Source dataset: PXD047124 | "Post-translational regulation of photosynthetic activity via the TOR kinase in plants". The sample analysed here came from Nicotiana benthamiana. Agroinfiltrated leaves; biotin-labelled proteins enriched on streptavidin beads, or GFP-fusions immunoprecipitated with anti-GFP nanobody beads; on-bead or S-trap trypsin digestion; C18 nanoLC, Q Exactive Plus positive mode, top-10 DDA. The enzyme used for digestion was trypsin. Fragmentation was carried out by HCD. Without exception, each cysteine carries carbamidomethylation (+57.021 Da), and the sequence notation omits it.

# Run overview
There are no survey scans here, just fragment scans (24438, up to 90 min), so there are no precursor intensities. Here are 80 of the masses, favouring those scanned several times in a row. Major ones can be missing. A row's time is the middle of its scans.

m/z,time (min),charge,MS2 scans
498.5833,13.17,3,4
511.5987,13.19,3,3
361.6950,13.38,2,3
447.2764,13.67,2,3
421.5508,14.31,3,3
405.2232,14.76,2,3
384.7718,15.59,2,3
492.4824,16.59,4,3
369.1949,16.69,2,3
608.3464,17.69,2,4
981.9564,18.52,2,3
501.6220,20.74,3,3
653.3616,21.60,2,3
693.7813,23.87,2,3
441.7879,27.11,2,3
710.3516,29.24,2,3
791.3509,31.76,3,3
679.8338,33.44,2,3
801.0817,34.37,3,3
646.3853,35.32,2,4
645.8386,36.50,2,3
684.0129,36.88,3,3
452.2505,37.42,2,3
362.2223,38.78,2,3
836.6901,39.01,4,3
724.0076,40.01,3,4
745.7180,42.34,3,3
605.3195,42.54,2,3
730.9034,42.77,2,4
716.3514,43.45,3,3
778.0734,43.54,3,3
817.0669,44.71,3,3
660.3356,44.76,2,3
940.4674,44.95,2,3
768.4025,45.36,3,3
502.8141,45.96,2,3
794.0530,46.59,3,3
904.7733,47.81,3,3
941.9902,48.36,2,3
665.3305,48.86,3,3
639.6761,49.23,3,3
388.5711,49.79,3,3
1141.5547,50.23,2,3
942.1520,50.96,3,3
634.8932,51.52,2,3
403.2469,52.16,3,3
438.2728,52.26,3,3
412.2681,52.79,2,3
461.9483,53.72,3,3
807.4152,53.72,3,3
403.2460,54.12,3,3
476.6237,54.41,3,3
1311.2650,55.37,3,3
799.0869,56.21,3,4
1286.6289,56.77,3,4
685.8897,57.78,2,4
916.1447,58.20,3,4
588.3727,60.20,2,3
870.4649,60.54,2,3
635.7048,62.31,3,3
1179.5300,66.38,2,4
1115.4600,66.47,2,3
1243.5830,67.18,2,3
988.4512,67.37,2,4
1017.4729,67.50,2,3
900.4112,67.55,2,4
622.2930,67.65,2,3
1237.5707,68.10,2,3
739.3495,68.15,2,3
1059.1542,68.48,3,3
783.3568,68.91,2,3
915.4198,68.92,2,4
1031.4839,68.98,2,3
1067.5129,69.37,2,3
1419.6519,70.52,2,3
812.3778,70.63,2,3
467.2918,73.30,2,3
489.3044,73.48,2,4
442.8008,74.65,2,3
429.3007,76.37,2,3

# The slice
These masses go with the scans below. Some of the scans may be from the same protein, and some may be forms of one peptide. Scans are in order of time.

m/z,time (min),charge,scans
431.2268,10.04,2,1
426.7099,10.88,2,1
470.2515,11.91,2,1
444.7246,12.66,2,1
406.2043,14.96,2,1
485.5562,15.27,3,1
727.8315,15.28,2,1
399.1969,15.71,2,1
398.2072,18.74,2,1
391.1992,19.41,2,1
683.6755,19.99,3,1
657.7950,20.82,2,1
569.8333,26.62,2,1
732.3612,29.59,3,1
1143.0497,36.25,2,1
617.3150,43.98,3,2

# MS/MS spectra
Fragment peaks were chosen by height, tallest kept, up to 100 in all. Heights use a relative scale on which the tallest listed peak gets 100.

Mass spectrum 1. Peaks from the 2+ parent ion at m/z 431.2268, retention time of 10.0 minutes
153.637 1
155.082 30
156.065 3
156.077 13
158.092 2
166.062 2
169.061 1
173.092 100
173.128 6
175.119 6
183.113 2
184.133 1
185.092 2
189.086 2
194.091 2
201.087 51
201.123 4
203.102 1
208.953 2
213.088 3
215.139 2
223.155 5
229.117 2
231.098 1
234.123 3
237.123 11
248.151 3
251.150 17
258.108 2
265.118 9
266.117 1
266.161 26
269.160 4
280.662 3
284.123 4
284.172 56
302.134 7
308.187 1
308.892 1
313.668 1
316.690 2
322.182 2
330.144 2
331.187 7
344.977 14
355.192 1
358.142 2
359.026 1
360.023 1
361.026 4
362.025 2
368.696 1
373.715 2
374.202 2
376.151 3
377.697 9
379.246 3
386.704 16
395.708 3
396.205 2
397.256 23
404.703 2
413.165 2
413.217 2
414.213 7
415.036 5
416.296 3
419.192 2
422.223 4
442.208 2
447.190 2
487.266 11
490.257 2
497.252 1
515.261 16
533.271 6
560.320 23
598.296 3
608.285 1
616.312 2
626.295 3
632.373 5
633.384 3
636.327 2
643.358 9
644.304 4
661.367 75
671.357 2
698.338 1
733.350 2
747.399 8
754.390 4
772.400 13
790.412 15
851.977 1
Candidates, best first:
1. AETYLHK: 99%
Interpreted peaks: 173.092: a2, 661.367: y5, 284.172: y2, 201.087: b2, 266.161: y2-H2O, 560.320: y4, 397.256: y3, 251.150: internal-LH, 386.704: y6-H2O^2, 515.261: internal-TYLH, 790.412: y6, 772.400: y6-H2O, 237.123: internal-TY-CO, 643.358: y5-H2O, 265.118: internal-TY, 414.213: internal-YLH, 331.187: y5^2, 302.134: b3, 223.155: internal-LH-CO, 422.223: p-H2O^2, 284.123: b3-H2O, 213.088: internal-ET-H2O, 379.246: y3-H2O, 280.662: y4^2, 395.708: y6^2, 447.190: b4-H2O, 322.182: y5-H2O^2, 231.098: internal-ET, 203.102: internal-ET-CO

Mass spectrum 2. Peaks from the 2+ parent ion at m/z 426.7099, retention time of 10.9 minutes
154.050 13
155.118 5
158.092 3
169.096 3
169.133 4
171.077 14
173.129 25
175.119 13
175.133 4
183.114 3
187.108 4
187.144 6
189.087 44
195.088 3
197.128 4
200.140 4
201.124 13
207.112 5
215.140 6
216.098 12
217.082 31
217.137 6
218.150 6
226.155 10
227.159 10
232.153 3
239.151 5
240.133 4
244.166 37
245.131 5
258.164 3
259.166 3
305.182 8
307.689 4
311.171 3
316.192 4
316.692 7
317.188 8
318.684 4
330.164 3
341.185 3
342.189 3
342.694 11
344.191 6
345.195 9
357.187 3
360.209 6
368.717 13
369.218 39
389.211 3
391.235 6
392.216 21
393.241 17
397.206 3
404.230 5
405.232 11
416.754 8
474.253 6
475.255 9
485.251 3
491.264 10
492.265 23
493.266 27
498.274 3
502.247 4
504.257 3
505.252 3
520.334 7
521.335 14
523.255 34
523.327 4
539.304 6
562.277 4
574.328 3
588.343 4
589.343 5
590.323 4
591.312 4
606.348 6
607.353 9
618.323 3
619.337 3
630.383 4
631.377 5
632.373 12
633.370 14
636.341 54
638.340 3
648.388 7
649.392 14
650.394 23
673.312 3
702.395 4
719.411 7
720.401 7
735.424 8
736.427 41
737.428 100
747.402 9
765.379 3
Candidates, best first:
1. SELMSSAK: 99%
Interpreted peaks: 636.341: y6, 189.087: a2, 523.255: y5, 217.082: b2, 392.216: y4, 201.124: y2-NH3, 305.182: y3, 218.150: y2, 200.140: y2-H2O, 330.164: b3, 765.379: y7, 618.323: y6-H2O, 505.252: y5-H2O

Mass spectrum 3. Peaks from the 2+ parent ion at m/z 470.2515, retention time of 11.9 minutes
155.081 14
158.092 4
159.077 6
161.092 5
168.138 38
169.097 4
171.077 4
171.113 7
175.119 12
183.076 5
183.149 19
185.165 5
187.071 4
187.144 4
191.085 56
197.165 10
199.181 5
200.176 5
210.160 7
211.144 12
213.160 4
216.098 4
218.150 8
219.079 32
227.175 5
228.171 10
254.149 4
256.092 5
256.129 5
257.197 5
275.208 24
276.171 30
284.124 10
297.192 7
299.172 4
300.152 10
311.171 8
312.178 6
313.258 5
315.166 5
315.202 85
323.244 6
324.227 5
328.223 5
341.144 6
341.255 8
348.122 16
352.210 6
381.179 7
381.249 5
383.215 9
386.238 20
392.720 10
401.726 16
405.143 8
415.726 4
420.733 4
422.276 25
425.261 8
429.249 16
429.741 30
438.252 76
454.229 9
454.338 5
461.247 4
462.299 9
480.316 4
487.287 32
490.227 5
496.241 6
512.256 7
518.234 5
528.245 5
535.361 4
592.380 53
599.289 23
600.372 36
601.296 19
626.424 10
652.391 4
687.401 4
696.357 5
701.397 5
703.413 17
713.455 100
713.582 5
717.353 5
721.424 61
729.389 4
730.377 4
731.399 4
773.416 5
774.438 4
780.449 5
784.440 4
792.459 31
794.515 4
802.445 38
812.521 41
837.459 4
Candidates, best first:
1. M(ox)AEGIFKK: 99%
Interpreted peaks: 438.252: p-CH4SO^2, 721.424: y6, 191.085: a2, 592.380: y5, 219.079: b2, 792.459: y7, 422.276: y3, 275.208: y2, 601.296: b6-CH4SO, 703.413: y6-H2O, 348.122: b3, 155.081: b2-CH4SO, 284.124: b3-CH4SO, 454.229: b5-CH4SO, 405.143: b4, 341.144: b4-CH4SO, 352.210: y6-H2O^2, 257.197: y2-H2O, 461.247: p-H2O^2, 535.361: y4, 729.389: b7-CH4SO
Looks chimeric with: KVIITAPAK [z=2] - 218.150: y2, 228.171: b2, 315.202: y3, 341.255: b3, 386.238: y4, 454.338: b4, 487.287: y5, 600.372: y6, 626.424: b6, 713.455: y7, 794.515: b8, 812.521: y8

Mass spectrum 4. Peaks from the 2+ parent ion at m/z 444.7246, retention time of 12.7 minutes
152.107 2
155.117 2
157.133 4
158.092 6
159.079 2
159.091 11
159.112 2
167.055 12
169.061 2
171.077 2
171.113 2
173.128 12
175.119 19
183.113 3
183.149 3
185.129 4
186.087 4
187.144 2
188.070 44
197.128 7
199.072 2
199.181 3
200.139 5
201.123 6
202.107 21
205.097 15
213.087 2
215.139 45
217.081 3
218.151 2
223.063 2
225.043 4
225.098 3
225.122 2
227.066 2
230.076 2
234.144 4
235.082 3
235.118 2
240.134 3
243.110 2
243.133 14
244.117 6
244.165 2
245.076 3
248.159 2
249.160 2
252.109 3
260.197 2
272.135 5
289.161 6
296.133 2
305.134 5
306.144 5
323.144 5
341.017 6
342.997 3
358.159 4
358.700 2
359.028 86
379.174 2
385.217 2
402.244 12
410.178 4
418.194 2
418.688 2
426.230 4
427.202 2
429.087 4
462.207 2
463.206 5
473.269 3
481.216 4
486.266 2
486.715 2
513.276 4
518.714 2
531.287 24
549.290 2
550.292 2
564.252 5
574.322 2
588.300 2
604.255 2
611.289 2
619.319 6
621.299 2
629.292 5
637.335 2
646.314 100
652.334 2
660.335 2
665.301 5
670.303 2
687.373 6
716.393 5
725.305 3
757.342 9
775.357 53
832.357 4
Candidates, best first:
1. IEDDQLR: 30%
Interpreted peaks: 646.314: y5, 775.357: y6, 215.139: a2, 531.287: y4, 175.119: y1, 243.133: b2, 757.342: y6-H2O, 158.092: y1-NH3, 629.292: y5-NH3, 358.159: b3, 513.276: y4-H2O, 225.122: b2-H2O, 379.174: y6-H2O^2

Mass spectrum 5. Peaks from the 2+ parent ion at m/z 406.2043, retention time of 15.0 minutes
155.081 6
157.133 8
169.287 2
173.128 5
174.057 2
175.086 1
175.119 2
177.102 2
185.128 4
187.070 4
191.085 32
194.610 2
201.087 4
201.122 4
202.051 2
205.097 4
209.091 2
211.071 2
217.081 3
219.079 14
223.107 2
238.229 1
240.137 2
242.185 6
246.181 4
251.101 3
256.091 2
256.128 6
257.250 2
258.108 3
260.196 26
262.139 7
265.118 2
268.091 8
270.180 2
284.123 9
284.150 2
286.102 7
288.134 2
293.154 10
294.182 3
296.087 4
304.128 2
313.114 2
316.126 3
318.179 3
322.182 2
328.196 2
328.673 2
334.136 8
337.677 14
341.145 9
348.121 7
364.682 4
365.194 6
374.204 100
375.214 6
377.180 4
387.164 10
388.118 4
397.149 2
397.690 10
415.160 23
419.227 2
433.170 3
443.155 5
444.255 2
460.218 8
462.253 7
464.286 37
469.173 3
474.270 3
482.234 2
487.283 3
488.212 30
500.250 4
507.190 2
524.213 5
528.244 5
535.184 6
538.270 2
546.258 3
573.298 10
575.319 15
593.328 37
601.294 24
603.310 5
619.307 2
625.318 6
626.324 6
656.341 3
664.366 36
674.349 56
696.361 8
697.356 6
Candidates, best first:
1. M(ox)AEGFLK: 60%
Interpreted peaks: 374.204: p-CH4SO^2, 464.286: y4, 593.328: y5, 664.366: y6, 191.085: a2, 488.212: b5-CH4SO, 260.196: y2, 601.294: b6-CH4SO, 575.319: y5-H2O, 219.079: b2, 397.690: p-NH3^2, 284.123: b3-CH4SO, 341.145: b4-CH4SO, 334.136: internal-EGF, 348.121: b3, 242.185: y2-H2O, 155.081: b2-CH4SO, 316.126: internal-EGF-H2O, 318.179: internal-GFL, 258.108: internal-AEG

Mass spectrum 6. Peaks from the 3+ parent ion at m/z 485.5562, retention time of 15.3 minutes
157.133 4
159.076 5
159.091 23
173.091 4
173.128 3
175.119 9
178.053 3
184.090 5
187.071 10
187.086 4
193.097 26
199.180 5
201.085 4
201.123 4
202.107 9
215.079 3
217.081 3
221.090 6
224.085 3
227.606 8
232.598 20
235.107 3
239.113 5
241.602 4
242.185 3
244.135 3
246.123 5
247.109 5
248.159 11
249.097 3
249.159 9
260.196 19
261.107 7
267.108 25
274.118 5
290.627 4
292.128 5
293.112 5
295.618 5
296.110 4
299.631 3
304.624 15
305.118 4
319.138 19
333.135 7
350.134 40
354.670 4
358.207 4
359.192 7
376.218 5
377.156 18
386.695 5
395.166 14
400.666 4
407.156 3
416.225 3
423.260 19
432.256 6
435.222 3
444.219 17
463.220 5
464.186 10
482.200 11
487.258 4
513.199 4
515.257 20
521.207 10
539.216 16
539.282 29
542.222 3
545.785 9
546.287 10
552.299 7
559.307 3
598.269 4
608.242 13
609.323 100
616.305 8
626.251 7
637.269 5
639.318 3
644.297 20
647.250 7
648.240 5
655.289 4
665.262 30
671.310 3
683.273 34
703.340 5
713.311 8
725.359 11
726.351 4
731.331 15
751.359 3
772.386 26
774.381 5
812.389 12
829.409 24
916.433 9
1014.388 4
Candidates, best first:
1. HEQSGSGYGEYIK: 99%
Interpreted peaks: 609.323: y5, 350.134: internal-YGE, 683.273: b7, 665.262: b7-H2O, 193.097: internal-GY-CO, 772.386: y6, 267.108: b2, 829.409: y7, 232.598: b4-H2O^2, 423.260: y3, 260.196: y2, 377.156: b3-H2O, 539.216: b5, 304.624: b6-H2O^2, 395.166: b3, 608.242: b6-H2O, 482.200: b4, 464.186: b4-H2O, 187.071: internal-GE, 521.207: b5-H2O, 916.433: y8, 261.107: b5-H2O^2, 333.135: b7-H2O^2, 626.251: b6, 552.299: y4, 221.090: internal-GY, 239.113: a2, 159.076: internal-GE-CO, 386.695: y6^2, 293.112: internal-EY, 463.220: internal-GEYI, 513.199: internal-YGEY, 305.118: b6-NH3^2, 241.602: b4^2, 1014.388: b10-H2O, 249.097: b2-H2O, 407.156: internal-GYGE, 242.185: y2-H2O

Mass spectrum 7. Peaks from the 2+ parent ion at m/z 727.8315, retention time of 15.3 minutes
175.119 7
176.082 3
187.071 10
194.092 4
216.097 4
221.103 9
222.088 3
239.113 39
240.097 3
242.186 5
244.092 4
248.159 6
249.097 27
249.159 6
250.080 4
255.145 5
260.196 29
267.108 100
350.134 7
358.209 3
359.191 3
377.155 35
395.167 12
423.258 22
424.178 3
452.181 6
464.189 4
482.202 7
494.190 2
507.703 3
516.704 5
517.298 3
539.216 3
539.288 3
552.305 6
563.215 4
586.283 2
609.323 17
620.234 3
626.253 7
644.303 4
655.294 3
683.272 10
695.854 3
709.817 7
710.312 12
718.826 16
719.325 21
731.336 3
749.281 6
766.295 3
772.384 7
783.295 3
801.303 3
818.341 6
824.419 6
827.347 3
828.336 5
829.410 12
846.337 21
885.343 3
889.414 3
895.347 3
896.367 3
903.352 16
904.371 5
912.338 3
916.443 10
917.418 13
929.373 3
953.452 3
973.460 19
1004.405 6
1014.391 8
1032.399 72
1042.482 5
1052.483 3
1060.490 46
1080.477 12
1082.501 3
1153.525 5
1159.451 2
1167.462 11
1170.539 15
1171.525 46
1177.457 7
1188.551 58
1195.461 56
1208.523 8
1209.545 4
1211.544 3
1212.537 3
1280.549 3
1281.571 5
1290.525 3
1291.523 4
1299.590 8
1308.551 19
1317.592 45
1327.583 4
The same neutral mass as scan 6, in a different charge state and at about the same time. Shared peaks include scan 6's b7, y2, y3, y4, y5, y6, y7 and y8.
Candidates, best first:
1. HEQSGSGYGEYIK: 99%
Interpreted peaks: 267.108: b2, 1032.399: b10, 1188.551: y11, 1195.461: b11, 1060.490: y10, 1171.525: y11-NH3, 1317.592: y12, 239.113: a2, 377.155: b3-H2O, 260.196: y2, 249.097: b2-H2O, 423.258: y3, 846.337: b8, 719.325: p-H2O^2 M+1, 1308.551: b12, 973.460: y9, 609.323: y5, 903.352: b9, 718.826: p-H2O^2, 1170.539: y11-H2O, 395.167: b3, 829.410: y7, 1167.462: a11, 683.272: b7, 187.071: internal-GE, 916.443: y8, 1014.391: b10-H2O, 1299.590: y12-H2O, 350.134: internal-YGE, 482.202: b4, 1177.457: b11-H2O, 772.384: y6, 626.253: b6, 1004.405: a10, 452.181: b9^2, 818.341: a8, 552.305: y4, 1042.482: y10-H2O, 242.186: y2-H2O, 516.704: b10^2, 216.097: internal-QS, 464.189: b4-H2O, 1291.523: b12-NH3, 885.343: b9-H2O, 1280.549: a12, 507.703: b10-H2O^2, 539.216: b5, 1290.525: b12-H2O

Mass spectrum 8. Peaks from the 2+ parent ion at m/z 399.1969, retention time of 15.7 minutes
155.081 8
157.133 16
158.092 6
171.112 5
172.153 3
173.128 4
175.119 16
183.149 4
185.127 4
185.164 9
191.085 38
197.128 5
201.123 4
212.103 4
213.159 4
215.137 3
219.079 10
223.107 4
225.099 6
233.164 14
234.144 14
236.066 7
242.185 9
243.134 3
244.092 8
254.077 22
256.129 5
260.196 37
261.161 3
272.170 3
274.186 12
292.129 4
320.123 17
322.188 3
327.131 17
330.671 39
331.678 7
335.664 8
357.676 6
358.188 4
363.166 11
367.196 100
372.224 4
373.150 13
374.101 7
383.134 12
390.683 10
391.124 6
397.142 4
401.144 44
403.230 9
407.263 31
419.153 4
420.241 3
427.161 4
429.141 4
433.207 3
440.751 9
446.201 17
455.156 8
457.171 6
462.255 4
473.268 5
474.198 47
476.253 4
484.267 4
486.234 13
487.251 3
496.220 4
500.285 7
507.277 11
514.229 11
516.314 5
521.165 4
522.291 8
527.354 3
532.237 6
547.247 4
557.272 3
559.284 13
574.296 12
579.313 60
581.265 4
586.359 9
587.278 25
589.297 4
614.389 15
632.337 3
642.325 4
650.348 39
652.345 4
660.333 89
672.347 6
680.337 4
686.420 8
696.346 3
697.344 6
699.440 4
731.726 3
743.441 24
Candidates, best first:
1. M(ox)AGDFLK: 99%
Interpreted peaks: 367.196: p-CH4SO^2, 579.313: y5, 474.198: b5-CH4SO, 650.348: y6, 191.085: a2, 260.196: y2, 407.263: y3, 587.278: b6-CH4SO, 327.131: b4-CH4SO, 320.123: internal-GDF, 219.079: b2, 390.683: p-NH3^2, 242.185: y2-H2O, 522.291: y4, 244.092: internal-AGD, 155.081: b2-CH4SO, 391.124: b4, 212.103: b3-CH4SO, 632.337: y6-H2O, 433.207: internal-GDFL

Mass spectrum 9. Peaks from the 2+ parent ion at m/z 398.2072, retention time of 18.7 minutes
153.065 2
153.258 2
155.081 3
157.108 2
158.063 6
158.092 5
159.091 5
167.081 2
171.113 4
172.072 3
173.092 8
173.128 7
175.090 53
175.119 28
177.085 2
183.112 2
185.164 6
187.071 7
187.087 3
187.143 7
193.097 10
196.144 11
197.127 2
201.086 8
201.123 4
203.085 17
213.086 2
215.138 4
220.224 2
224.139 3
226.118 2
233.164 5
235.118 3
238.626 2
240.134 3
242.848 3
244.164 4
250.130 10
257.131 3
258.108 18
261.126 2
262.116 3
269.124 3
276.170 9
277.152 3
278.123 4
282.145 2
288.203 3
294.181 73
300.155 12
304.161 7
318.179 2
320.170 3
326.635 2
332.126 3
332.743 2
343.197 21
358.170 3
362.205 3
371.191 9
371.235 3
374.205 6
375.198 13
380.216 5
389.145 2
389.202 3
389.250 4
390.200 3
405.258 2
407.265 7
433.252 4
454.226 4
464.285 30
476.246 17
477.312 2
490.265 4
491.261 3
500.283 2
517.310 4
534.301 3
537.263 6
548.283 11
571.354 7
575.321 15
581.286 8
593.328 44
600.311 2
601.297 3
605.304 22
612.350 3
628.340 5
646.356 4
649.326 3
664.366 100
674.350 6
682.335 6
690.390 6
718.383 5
Candidates, best first:
1. MAEGIFK: 99%
Interpreted peaks: 664.366: y6, 294.181: y2, 175.090: a2, 593.328: y5, 464.285: y4, 258.108: internal-AEG, 203.085: b2, 575.321: y5-H2O, 300.155: internal-EGI, 371.191: internal-AEGI, 276.170: y2-H2O, 201.086: internal-AE, 173.092: internal-AE-CO, 187.071: internal-EG, 407.265: y3, 646.356: y6-H2O, 171.113: internal-GI, 389.202: p-H2O^2, 332.126: b3, 277.152: y2-NH3, 389.145: b4, 318.179: internal-GIF, 282.145: internal-EGI-H2O

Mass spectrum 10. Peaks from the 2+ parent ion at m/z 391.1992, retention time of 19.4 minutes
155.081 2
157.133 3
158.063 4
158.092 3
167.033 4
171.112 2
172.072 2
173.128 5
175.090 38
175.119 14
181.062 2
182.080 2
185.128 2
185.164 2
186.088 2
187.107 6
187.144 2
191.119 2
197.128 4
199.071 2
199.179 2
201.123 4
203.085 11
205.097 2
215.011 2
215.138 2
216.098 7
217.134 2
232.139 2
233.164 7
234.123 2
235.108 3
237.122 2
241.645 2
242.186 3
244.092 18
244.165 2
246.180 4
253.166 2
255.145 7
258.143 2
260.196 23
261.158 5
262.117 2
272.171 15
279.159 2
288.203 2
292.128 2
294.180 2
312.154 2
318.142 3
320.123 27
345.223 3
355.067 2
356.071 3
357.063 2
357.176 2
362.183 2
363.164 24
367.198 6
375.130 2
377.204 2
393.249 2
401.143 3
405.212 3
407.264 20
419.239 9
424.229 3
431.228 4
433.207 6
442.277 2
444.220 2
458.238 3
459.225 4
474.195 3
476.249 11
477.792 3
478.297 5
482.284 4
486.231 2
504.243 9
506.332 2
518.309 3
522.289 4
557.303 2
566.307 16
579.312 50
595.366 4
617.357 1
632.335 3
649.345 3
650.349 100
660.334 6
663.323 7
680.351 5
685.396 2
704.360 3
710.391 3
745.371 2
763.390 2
Relative to scan 8, the neutral mass is about 16.00 Da lighter. The peaks in common include scan 8's y2, y3, y4, y5 and y6. Shifted by that mass: that scan's b2 to 203.085, b4 to 375.130.
Candidates, best first:
1. MAGDFLK: 99%
Interpreted peaks: 650.349: y6, 579.312: y5, 175.090: a2, 320.123: internal-GDF, 260.196: y2, 407.264: y3, 244.092: internal-AGD, 203.085: b2, 433.207: internal-GDFL, 522.289: y4, 242.186: y2-H2O, 632.335: y6-H2O, 375.130: b4

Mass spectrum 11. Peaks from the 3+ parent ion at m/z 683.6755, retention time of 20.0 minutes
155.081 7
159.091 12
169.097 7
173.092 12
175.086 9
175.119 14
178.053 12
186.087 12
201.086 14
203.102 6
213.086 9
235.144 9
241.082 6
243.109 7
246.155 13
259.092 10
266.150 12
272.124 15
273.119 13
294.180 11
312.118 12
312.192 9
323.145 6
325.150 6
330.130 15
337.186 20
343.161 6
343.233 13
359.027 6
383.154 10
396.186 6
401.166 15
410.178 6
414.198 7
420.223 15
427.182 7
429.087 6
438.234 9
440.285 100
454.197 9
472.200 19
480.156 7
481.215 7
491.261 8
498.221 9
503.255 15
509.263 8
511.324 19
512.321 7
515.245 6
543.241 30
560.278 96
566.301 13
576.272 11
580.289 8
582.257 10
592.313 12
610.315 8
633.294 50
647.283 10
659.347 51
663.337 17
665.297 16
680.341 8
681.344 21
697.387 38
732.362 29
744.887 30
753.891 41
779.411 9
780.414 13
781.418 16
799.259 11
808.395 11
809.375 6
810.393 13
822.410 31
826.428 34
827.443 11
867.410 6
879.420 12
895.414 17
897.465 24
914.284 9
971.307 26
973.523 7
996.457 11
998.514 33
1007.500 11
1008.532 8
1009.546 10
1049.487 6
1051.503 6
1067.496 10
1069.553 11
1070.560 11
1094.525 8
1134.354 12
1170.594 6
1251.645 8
Candidates, best first:
1. AAEEAAPPAAAATAEP(ox)AEAPVK: 25%
Interpreted peaks: 753.891: y16^2, 744.887: y16-H2O^2, 543.241: b6, 472.200: b5, 272.124: b3, 401.166: b4, 343.233: y3, 879.420: b10, 383.154: b4-H2O, 454.197: b5-H2O, 1170.594: y12, 515.245: a6

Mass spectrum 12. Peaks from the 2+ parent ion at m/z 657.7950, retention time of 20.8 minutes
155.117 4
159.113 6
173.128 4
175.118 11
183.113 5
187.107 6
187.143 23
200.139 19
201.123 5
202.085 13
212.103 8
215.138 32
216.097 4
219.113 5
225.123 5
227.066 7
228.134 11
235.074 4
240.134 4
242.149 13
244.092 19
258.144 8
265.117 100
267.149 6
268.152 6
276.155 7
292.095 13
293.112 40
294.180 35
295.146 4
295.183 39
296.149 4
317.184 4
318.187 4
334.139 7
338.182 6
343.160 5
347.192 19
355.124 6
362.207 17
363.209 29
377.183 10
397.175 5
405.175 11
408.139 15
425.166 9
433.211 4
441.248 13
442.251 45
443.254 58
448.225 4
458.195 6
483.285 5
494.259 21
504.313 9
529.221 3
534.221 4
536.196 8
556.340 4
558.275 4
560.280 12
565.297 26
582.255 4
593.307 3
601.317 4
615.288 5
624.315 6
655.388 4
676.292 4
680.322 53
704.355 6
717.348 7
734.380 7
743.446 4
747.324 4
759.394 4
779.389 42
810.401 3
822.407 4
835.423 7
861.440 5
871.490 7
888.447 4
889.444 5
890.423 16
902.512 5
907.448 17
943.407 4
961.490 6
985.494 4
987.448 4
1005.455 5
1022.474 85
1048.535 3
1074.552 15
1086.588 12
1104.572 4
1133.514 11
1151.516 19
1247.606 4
Candidates, best first:
1. YEDQVDAFAEK: 99%
Interpreted peaks: 265.117: a2, 1022.474: y9, 680.322: y6, 779.389: y7, 293.112: b2, 565.297: y5, 494.259: y4, 1151.516: y10, 347.192: y3, 907.448: y8, 890.423: y8-NH3, 408.139: b3, 1133.514: y10-H2O, 405.175: internal-DAFA, 258.144: y2-H2O, 536.196: b4, 276.155: y2, 334.139: internal-DAF, 1005.455: y9-NH3, 343.160: internal-DQV, 889.444: y8-H2O

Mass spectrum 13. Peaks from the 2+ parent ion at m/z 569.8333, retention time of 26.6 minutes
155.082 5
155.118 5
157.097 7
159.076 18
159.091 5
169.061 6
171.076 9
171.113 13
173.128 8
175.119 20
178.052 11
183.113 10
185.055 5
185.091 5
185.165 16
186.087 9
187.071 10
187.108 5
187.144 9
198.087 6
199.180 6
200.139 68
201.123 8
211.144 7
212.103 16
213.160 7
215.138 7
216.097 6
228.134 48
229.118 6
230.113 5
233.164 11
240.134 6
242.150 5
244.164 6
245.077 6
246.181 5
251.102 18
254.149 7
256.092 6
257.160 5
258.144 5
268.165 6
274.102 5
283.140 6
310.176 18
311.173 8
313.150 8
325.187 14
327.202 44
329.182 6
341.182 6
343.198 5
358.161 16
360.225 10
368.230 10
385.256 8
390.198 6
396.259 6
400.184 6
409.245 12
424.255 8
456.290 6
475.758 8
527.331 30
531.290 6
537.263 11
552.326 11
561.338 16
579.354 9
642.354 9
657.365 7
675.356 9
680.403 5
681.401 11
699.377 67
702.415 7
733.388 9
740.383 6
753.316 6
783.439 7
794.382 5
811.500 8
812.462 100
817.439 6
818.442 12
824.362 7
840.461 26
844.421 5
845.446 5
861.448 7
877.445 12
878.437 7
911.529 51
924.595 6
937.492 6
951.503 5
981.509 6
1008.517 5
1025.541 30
Candidates, best first:
1. NLVIGDAAPLR: 99%
Interpreted peaks: 812.462: y8, 200.139: a2, 699.377: y7, 911.529: y9, 228.134: b2, 327.202: b3, 527.331: y5, 175.119: y1, 159.076: internal-DA-CO, 310.176: b3-NH3, 185.165: internal-LV-CO, 171.113: internal-IG, 187.071: internal-DA, 368.230: y3-NH3, 642.354: y6, 385.256: y3, 213.160: internal-LV, 211.144: internal-PL, 240.134: internal-AAP, 456.290: y4

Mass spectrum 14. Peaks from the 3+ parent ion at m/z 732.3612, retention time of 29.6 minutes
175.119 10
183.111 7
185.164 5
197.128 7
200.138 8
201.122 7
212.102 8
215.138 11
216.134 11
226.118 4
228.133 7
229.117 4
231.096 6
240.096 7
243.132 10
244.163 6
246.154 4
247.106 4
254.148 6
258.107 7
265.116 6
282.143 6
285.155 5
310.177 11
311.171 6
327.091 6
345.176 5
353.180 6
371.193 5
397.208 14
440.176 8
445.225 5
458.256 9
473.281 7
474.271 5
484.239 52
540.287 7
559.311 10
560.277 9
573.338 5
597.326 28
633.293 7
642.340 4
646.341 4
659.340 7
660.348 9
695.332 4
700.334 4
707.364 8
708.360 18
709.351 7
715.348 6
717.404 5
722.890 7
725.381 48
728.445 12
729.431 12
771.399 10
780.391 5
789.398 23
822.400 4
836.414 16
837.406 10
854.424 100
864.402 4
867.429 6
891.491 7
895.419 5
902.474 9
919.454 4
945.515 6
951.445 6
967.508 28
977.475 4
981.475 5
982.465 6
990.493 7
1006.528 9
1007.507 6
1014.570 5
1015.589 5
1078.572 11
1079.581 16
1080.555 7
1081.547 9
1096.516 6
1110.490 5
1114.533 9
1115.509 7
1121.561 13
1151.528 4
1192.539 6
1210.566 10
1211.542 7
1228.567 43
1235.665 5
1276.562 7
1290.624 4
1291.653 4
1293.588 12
Candidates, best first:
1. SKELTTEIDN(-nh3)NIEQISSYK: 70%
Interpreted peaks: 854.424: y7, 484.239: y4, 725.381: y6, 1228.567: b11, 967.508: y8, 597.326: y5, 789.398: b7, 708.360: y6-NH3, 836.414: y7-H2O, 397.208: y3, 1293.588: y11, 310.177: y2, 215.138: internal-LT, 216.134: b2, 243.132: internal-EL, 837.406: y7-NH3, 559.311: b5, 1210.566: b11-H2O, 771.399: b7-H2O, 1114.533: b10, 1081.547: y9, 902.474: b8, 660.348: b6, 458.256: b4, 200.138: internal-NI-CO, 440.176: internal-IDN(-nh3)N, 707.364: y6-H2O, 197.128: internal-LT-H2O, 228.133: internal-NI, 990.493: y17^2, 240.096: internal-EQ-H2O, 1211.542: b11-NH3, 183.111: internal-IS-H2O, 258.107: internal-EQ, 1276.562: y11-NH3, 201.122: internal-IS, 353.180: internal-IEQ-H2O, 327.091: internal-DN(-nh3)N, 1096.516: b10-H2O, 231.096: internal-TE, 445.225: internal-ELTT, 345.176: b3, 371.193: internal-IEQ, 981.475: y17-H2O^2, 229.117: internal-ID, 695.332: y12-NH3^2, 642.340: b6-H2O

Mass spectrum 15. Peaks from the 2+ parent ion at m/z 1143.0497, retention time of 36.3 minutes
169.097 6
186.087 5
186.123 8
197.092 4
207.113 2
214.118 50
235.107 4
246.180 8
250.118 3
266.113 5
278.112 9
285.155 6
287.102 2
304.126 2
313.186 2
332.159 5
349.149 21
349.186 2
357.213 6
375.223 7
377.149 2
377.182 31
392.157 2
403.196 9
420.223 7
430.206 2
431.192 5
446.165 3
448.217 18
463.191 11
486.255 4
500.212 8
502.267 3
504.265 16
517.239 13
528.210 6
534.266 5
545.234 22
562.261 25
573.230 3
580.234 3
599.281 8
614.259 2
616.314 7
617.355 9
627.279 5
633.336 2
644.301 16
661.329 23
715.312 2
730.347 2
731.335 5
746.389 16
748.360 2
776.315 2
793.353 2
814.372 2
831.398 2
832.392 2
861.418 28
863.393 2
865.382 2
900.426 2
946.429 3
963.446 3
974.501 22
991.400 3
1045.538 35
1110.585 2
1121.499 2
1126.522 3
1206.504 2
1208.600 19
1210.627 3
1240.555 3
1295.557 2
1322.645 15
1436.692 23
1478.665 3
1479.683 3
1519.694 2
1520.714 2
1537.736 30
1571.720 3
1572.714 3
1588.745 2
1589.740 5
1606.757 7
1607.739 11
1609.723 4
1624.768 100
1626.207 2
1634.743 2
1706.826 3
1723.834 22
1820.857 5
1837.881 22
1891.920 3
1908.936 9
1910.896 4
Candidates, best first:
1. VNYANVSTNNYALDEIEEVK: 99%
Interpreted peaks: 1624.768: y14, 214.118: b2, 1045.538: y9, 377.182: b3, 1537.736: y13, 861.418: y7, 562.261: b5, 661.329: b6, 1436.692: y12, 1723.834: y15, 1837.881: y16, 545.234: b5-NH3, 974.501: y8, 349.149: internal-NYA, 1208.600: y10, 448.217: b4, 644.301: b6-NH3, 504.265: y4, 746.389: y6, 1322.645: y11, 463.191: internal-NYAN, 1607.739: y14-NH3, 278.112: internal-NY, 617.355: y5, 186.123: a2, 246.180: y2, 420.223: a4, 1606.757: y14-H2O, 375.223: y3, 285.155: internal-ANV, 357.213: y3-H2O, 731.335: b7-NH3, 534.266: a5, 431.192: b4-NH3, 1820.857: y16-NH3, 186.087: internal-AN, 235.107: internal-YA, 486.255: y4-H2O, 197.092: b2-NH3, 250.118: internal-NY-CO, 946.429: b9-NH3, 1240.555: b11, 963.446: b9, 633.336: a6, 349.186: a3, 430.206: b4-H2O, 392.157: internal-NNY, 730.347: b7-H2O, 748.360: b7, 1520.714: y13-NH3, 207.113: internal-YA-CO, 831.398: b8-H2O

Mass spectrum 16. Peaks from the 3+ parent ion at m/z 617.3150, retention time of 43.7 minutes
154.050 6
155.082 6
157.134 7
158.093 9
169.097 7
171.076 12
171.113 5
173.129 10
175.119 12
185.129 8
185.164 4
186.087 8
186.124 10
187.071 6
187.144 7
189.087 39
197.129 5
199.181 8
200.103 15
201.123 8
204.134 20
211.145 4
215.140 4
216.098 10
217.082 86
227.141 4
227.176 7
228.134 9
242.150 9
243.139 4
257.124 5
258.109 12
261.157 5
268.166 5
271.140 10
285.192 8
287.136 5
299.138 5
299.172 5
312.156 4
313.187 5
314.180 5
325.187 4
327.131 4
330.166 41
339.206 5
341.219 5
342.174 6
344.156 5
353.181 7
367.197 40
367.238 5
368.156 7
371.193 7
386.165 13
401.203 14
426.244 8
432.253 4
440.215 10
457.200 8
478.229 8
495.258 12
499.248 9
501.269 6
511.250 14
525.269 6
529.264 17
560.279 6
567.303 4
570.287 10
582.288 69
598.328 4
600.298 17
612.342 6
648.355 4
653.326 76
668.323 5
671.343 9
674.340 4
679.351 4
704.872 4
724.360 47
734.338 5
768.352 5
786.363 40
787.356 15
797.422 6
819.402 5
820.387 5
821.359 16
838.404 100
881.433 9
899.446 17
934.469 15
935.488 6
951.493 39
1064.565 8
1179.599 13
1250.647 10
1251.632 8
Candidates, best first:
1. SELAGAAADLLNAASQYGK: 99%
Interpreted peaks: 838.404: y8, 217.082: b2, 653.326: y6, 582.288: y5, 724.360: y7, 330.166: b3, 786.363: b9, 367.197: y3, 951.493: y9, 189.087: a2, 204.134: y2, 899.446: b10, 529.264: b6, 600.298: b7, 200.103: internal-AGA, 934.469: y9-NH3, 511.250: b6-H2O, 401.203: b4, 1179.599: y11, 495.258: y4, 258.109: internal-AAD, 1250.647: y12, 186.124: y2-H2O, 440.215: b5-H2O, 216.098: internal-SQ, 271.140: internal-AGAA, 881.433: b10-H2O, 228.134: internal-LN, 242.150: internal-LAG, 158.093: internal-NA-CO, 199.181: internal-LL-CO, 1251.632: b14-NH3, 1064.565: y10, 185.129: internal-LA, 478.229: y4-NH3, 186.087: internal-NA, 371.193: internal-ELAG, 157.134: internal-LA-CO, 227.176: internal-LL, 187.071: internal-AD, 501.269: a6, 768.352: b9-H2O, 299.172: internal-LNA, 257.124: internal-NAA, 341.219: internal-LLN, 287.136: internal-ASQ, 344.156: internal-NAAS, 313.187: internal-LAGA, 820.387: y8-H2O, 312.156: b3-H2O

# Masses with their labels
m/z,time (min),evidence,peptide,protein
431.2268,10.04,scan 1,AETYLHK,Uncharacterized protein LOC104249841 isoform X1 (A0A1U7YNH8)
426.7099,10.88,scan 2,SELMSSAK,Uncharacterized protein LOC104249841 isoform X1 (A0A1U7YNH8)
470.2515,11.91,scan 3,M(ox)AEGIFKK,Uncharacterized protein LOC104249841 isoform X1 (A0A1U7YNH8)
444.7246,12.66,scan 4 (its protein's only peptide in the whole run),IEDDQLR (only a guess),"Uncharacterized protein LOC104243257 (A0A1U7YBU0), if the peptide is right (rests on one peptide)"
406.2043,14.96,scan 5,M(ox)AEGFLK (uncertain),-
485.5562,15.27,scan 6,HEQSGSGYGEYIK,Uncharacterized protein LOC104249841 isoform X1 (A0A1U7YNH8)
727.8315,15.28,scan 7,HEQSGSGYGEYIK,Uncharacterized protein LOC104249841 isoform X1 (A0A1U7YNH8)
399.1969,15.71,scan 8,M(ox)AGDFLK,Uncharacterized protein LOC104249841 isoform X1 (A0A1U7YNH8)
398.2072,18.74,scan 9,MAEGIFK,Uncharacterized protein LOC104249841 isoform X1 (A0A1U7YNH8)
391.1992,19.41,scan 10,MAGDFLK,Uncharacterized protein LOC104249841 isoform X1 (A0A1U7YNH8)
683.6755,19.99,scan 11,AAEEAAPPAAAATAEP(ox)AEAPVK (only a guess),"PSAEA, if the peptide is right"
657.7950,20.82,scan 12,YEDQVDAFAEK,Reticulon-like protein (A0A1U7VC26)
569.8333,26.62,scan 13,NLVIGDAAPLR,Uncharacterized transporter C5D6.04-like isoform X1 (A0A1U7VAP6)
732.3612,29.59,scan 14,SKELTTEIDN(-nh3)NIEQISSYK (uncertain),"KRT10 of Homo sapiens (or a close relative), a contaminant, if the peptide is right"
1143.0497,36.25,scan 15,VNYANVSTNNYALDEIEEVK,PSAEA
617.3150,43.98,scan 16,SELAGAAADLLNAASQYGK,Uncharacterized protein LOC104249841 isoform X1 (A0A1U7YNH8)

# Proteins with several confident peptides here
- Scans 1, 2, 3, 6, 7, 8, 9, 10 and 16: 7 peptides of Uncharacterized protein LOC104249841 isoform X1 (LOC104249841, A0A1U7YNH8, Nicotiana sylvestris). These scans cover residues 29-36, 57-75, 88-94, 129-149 and 170-176 of its 178 residues.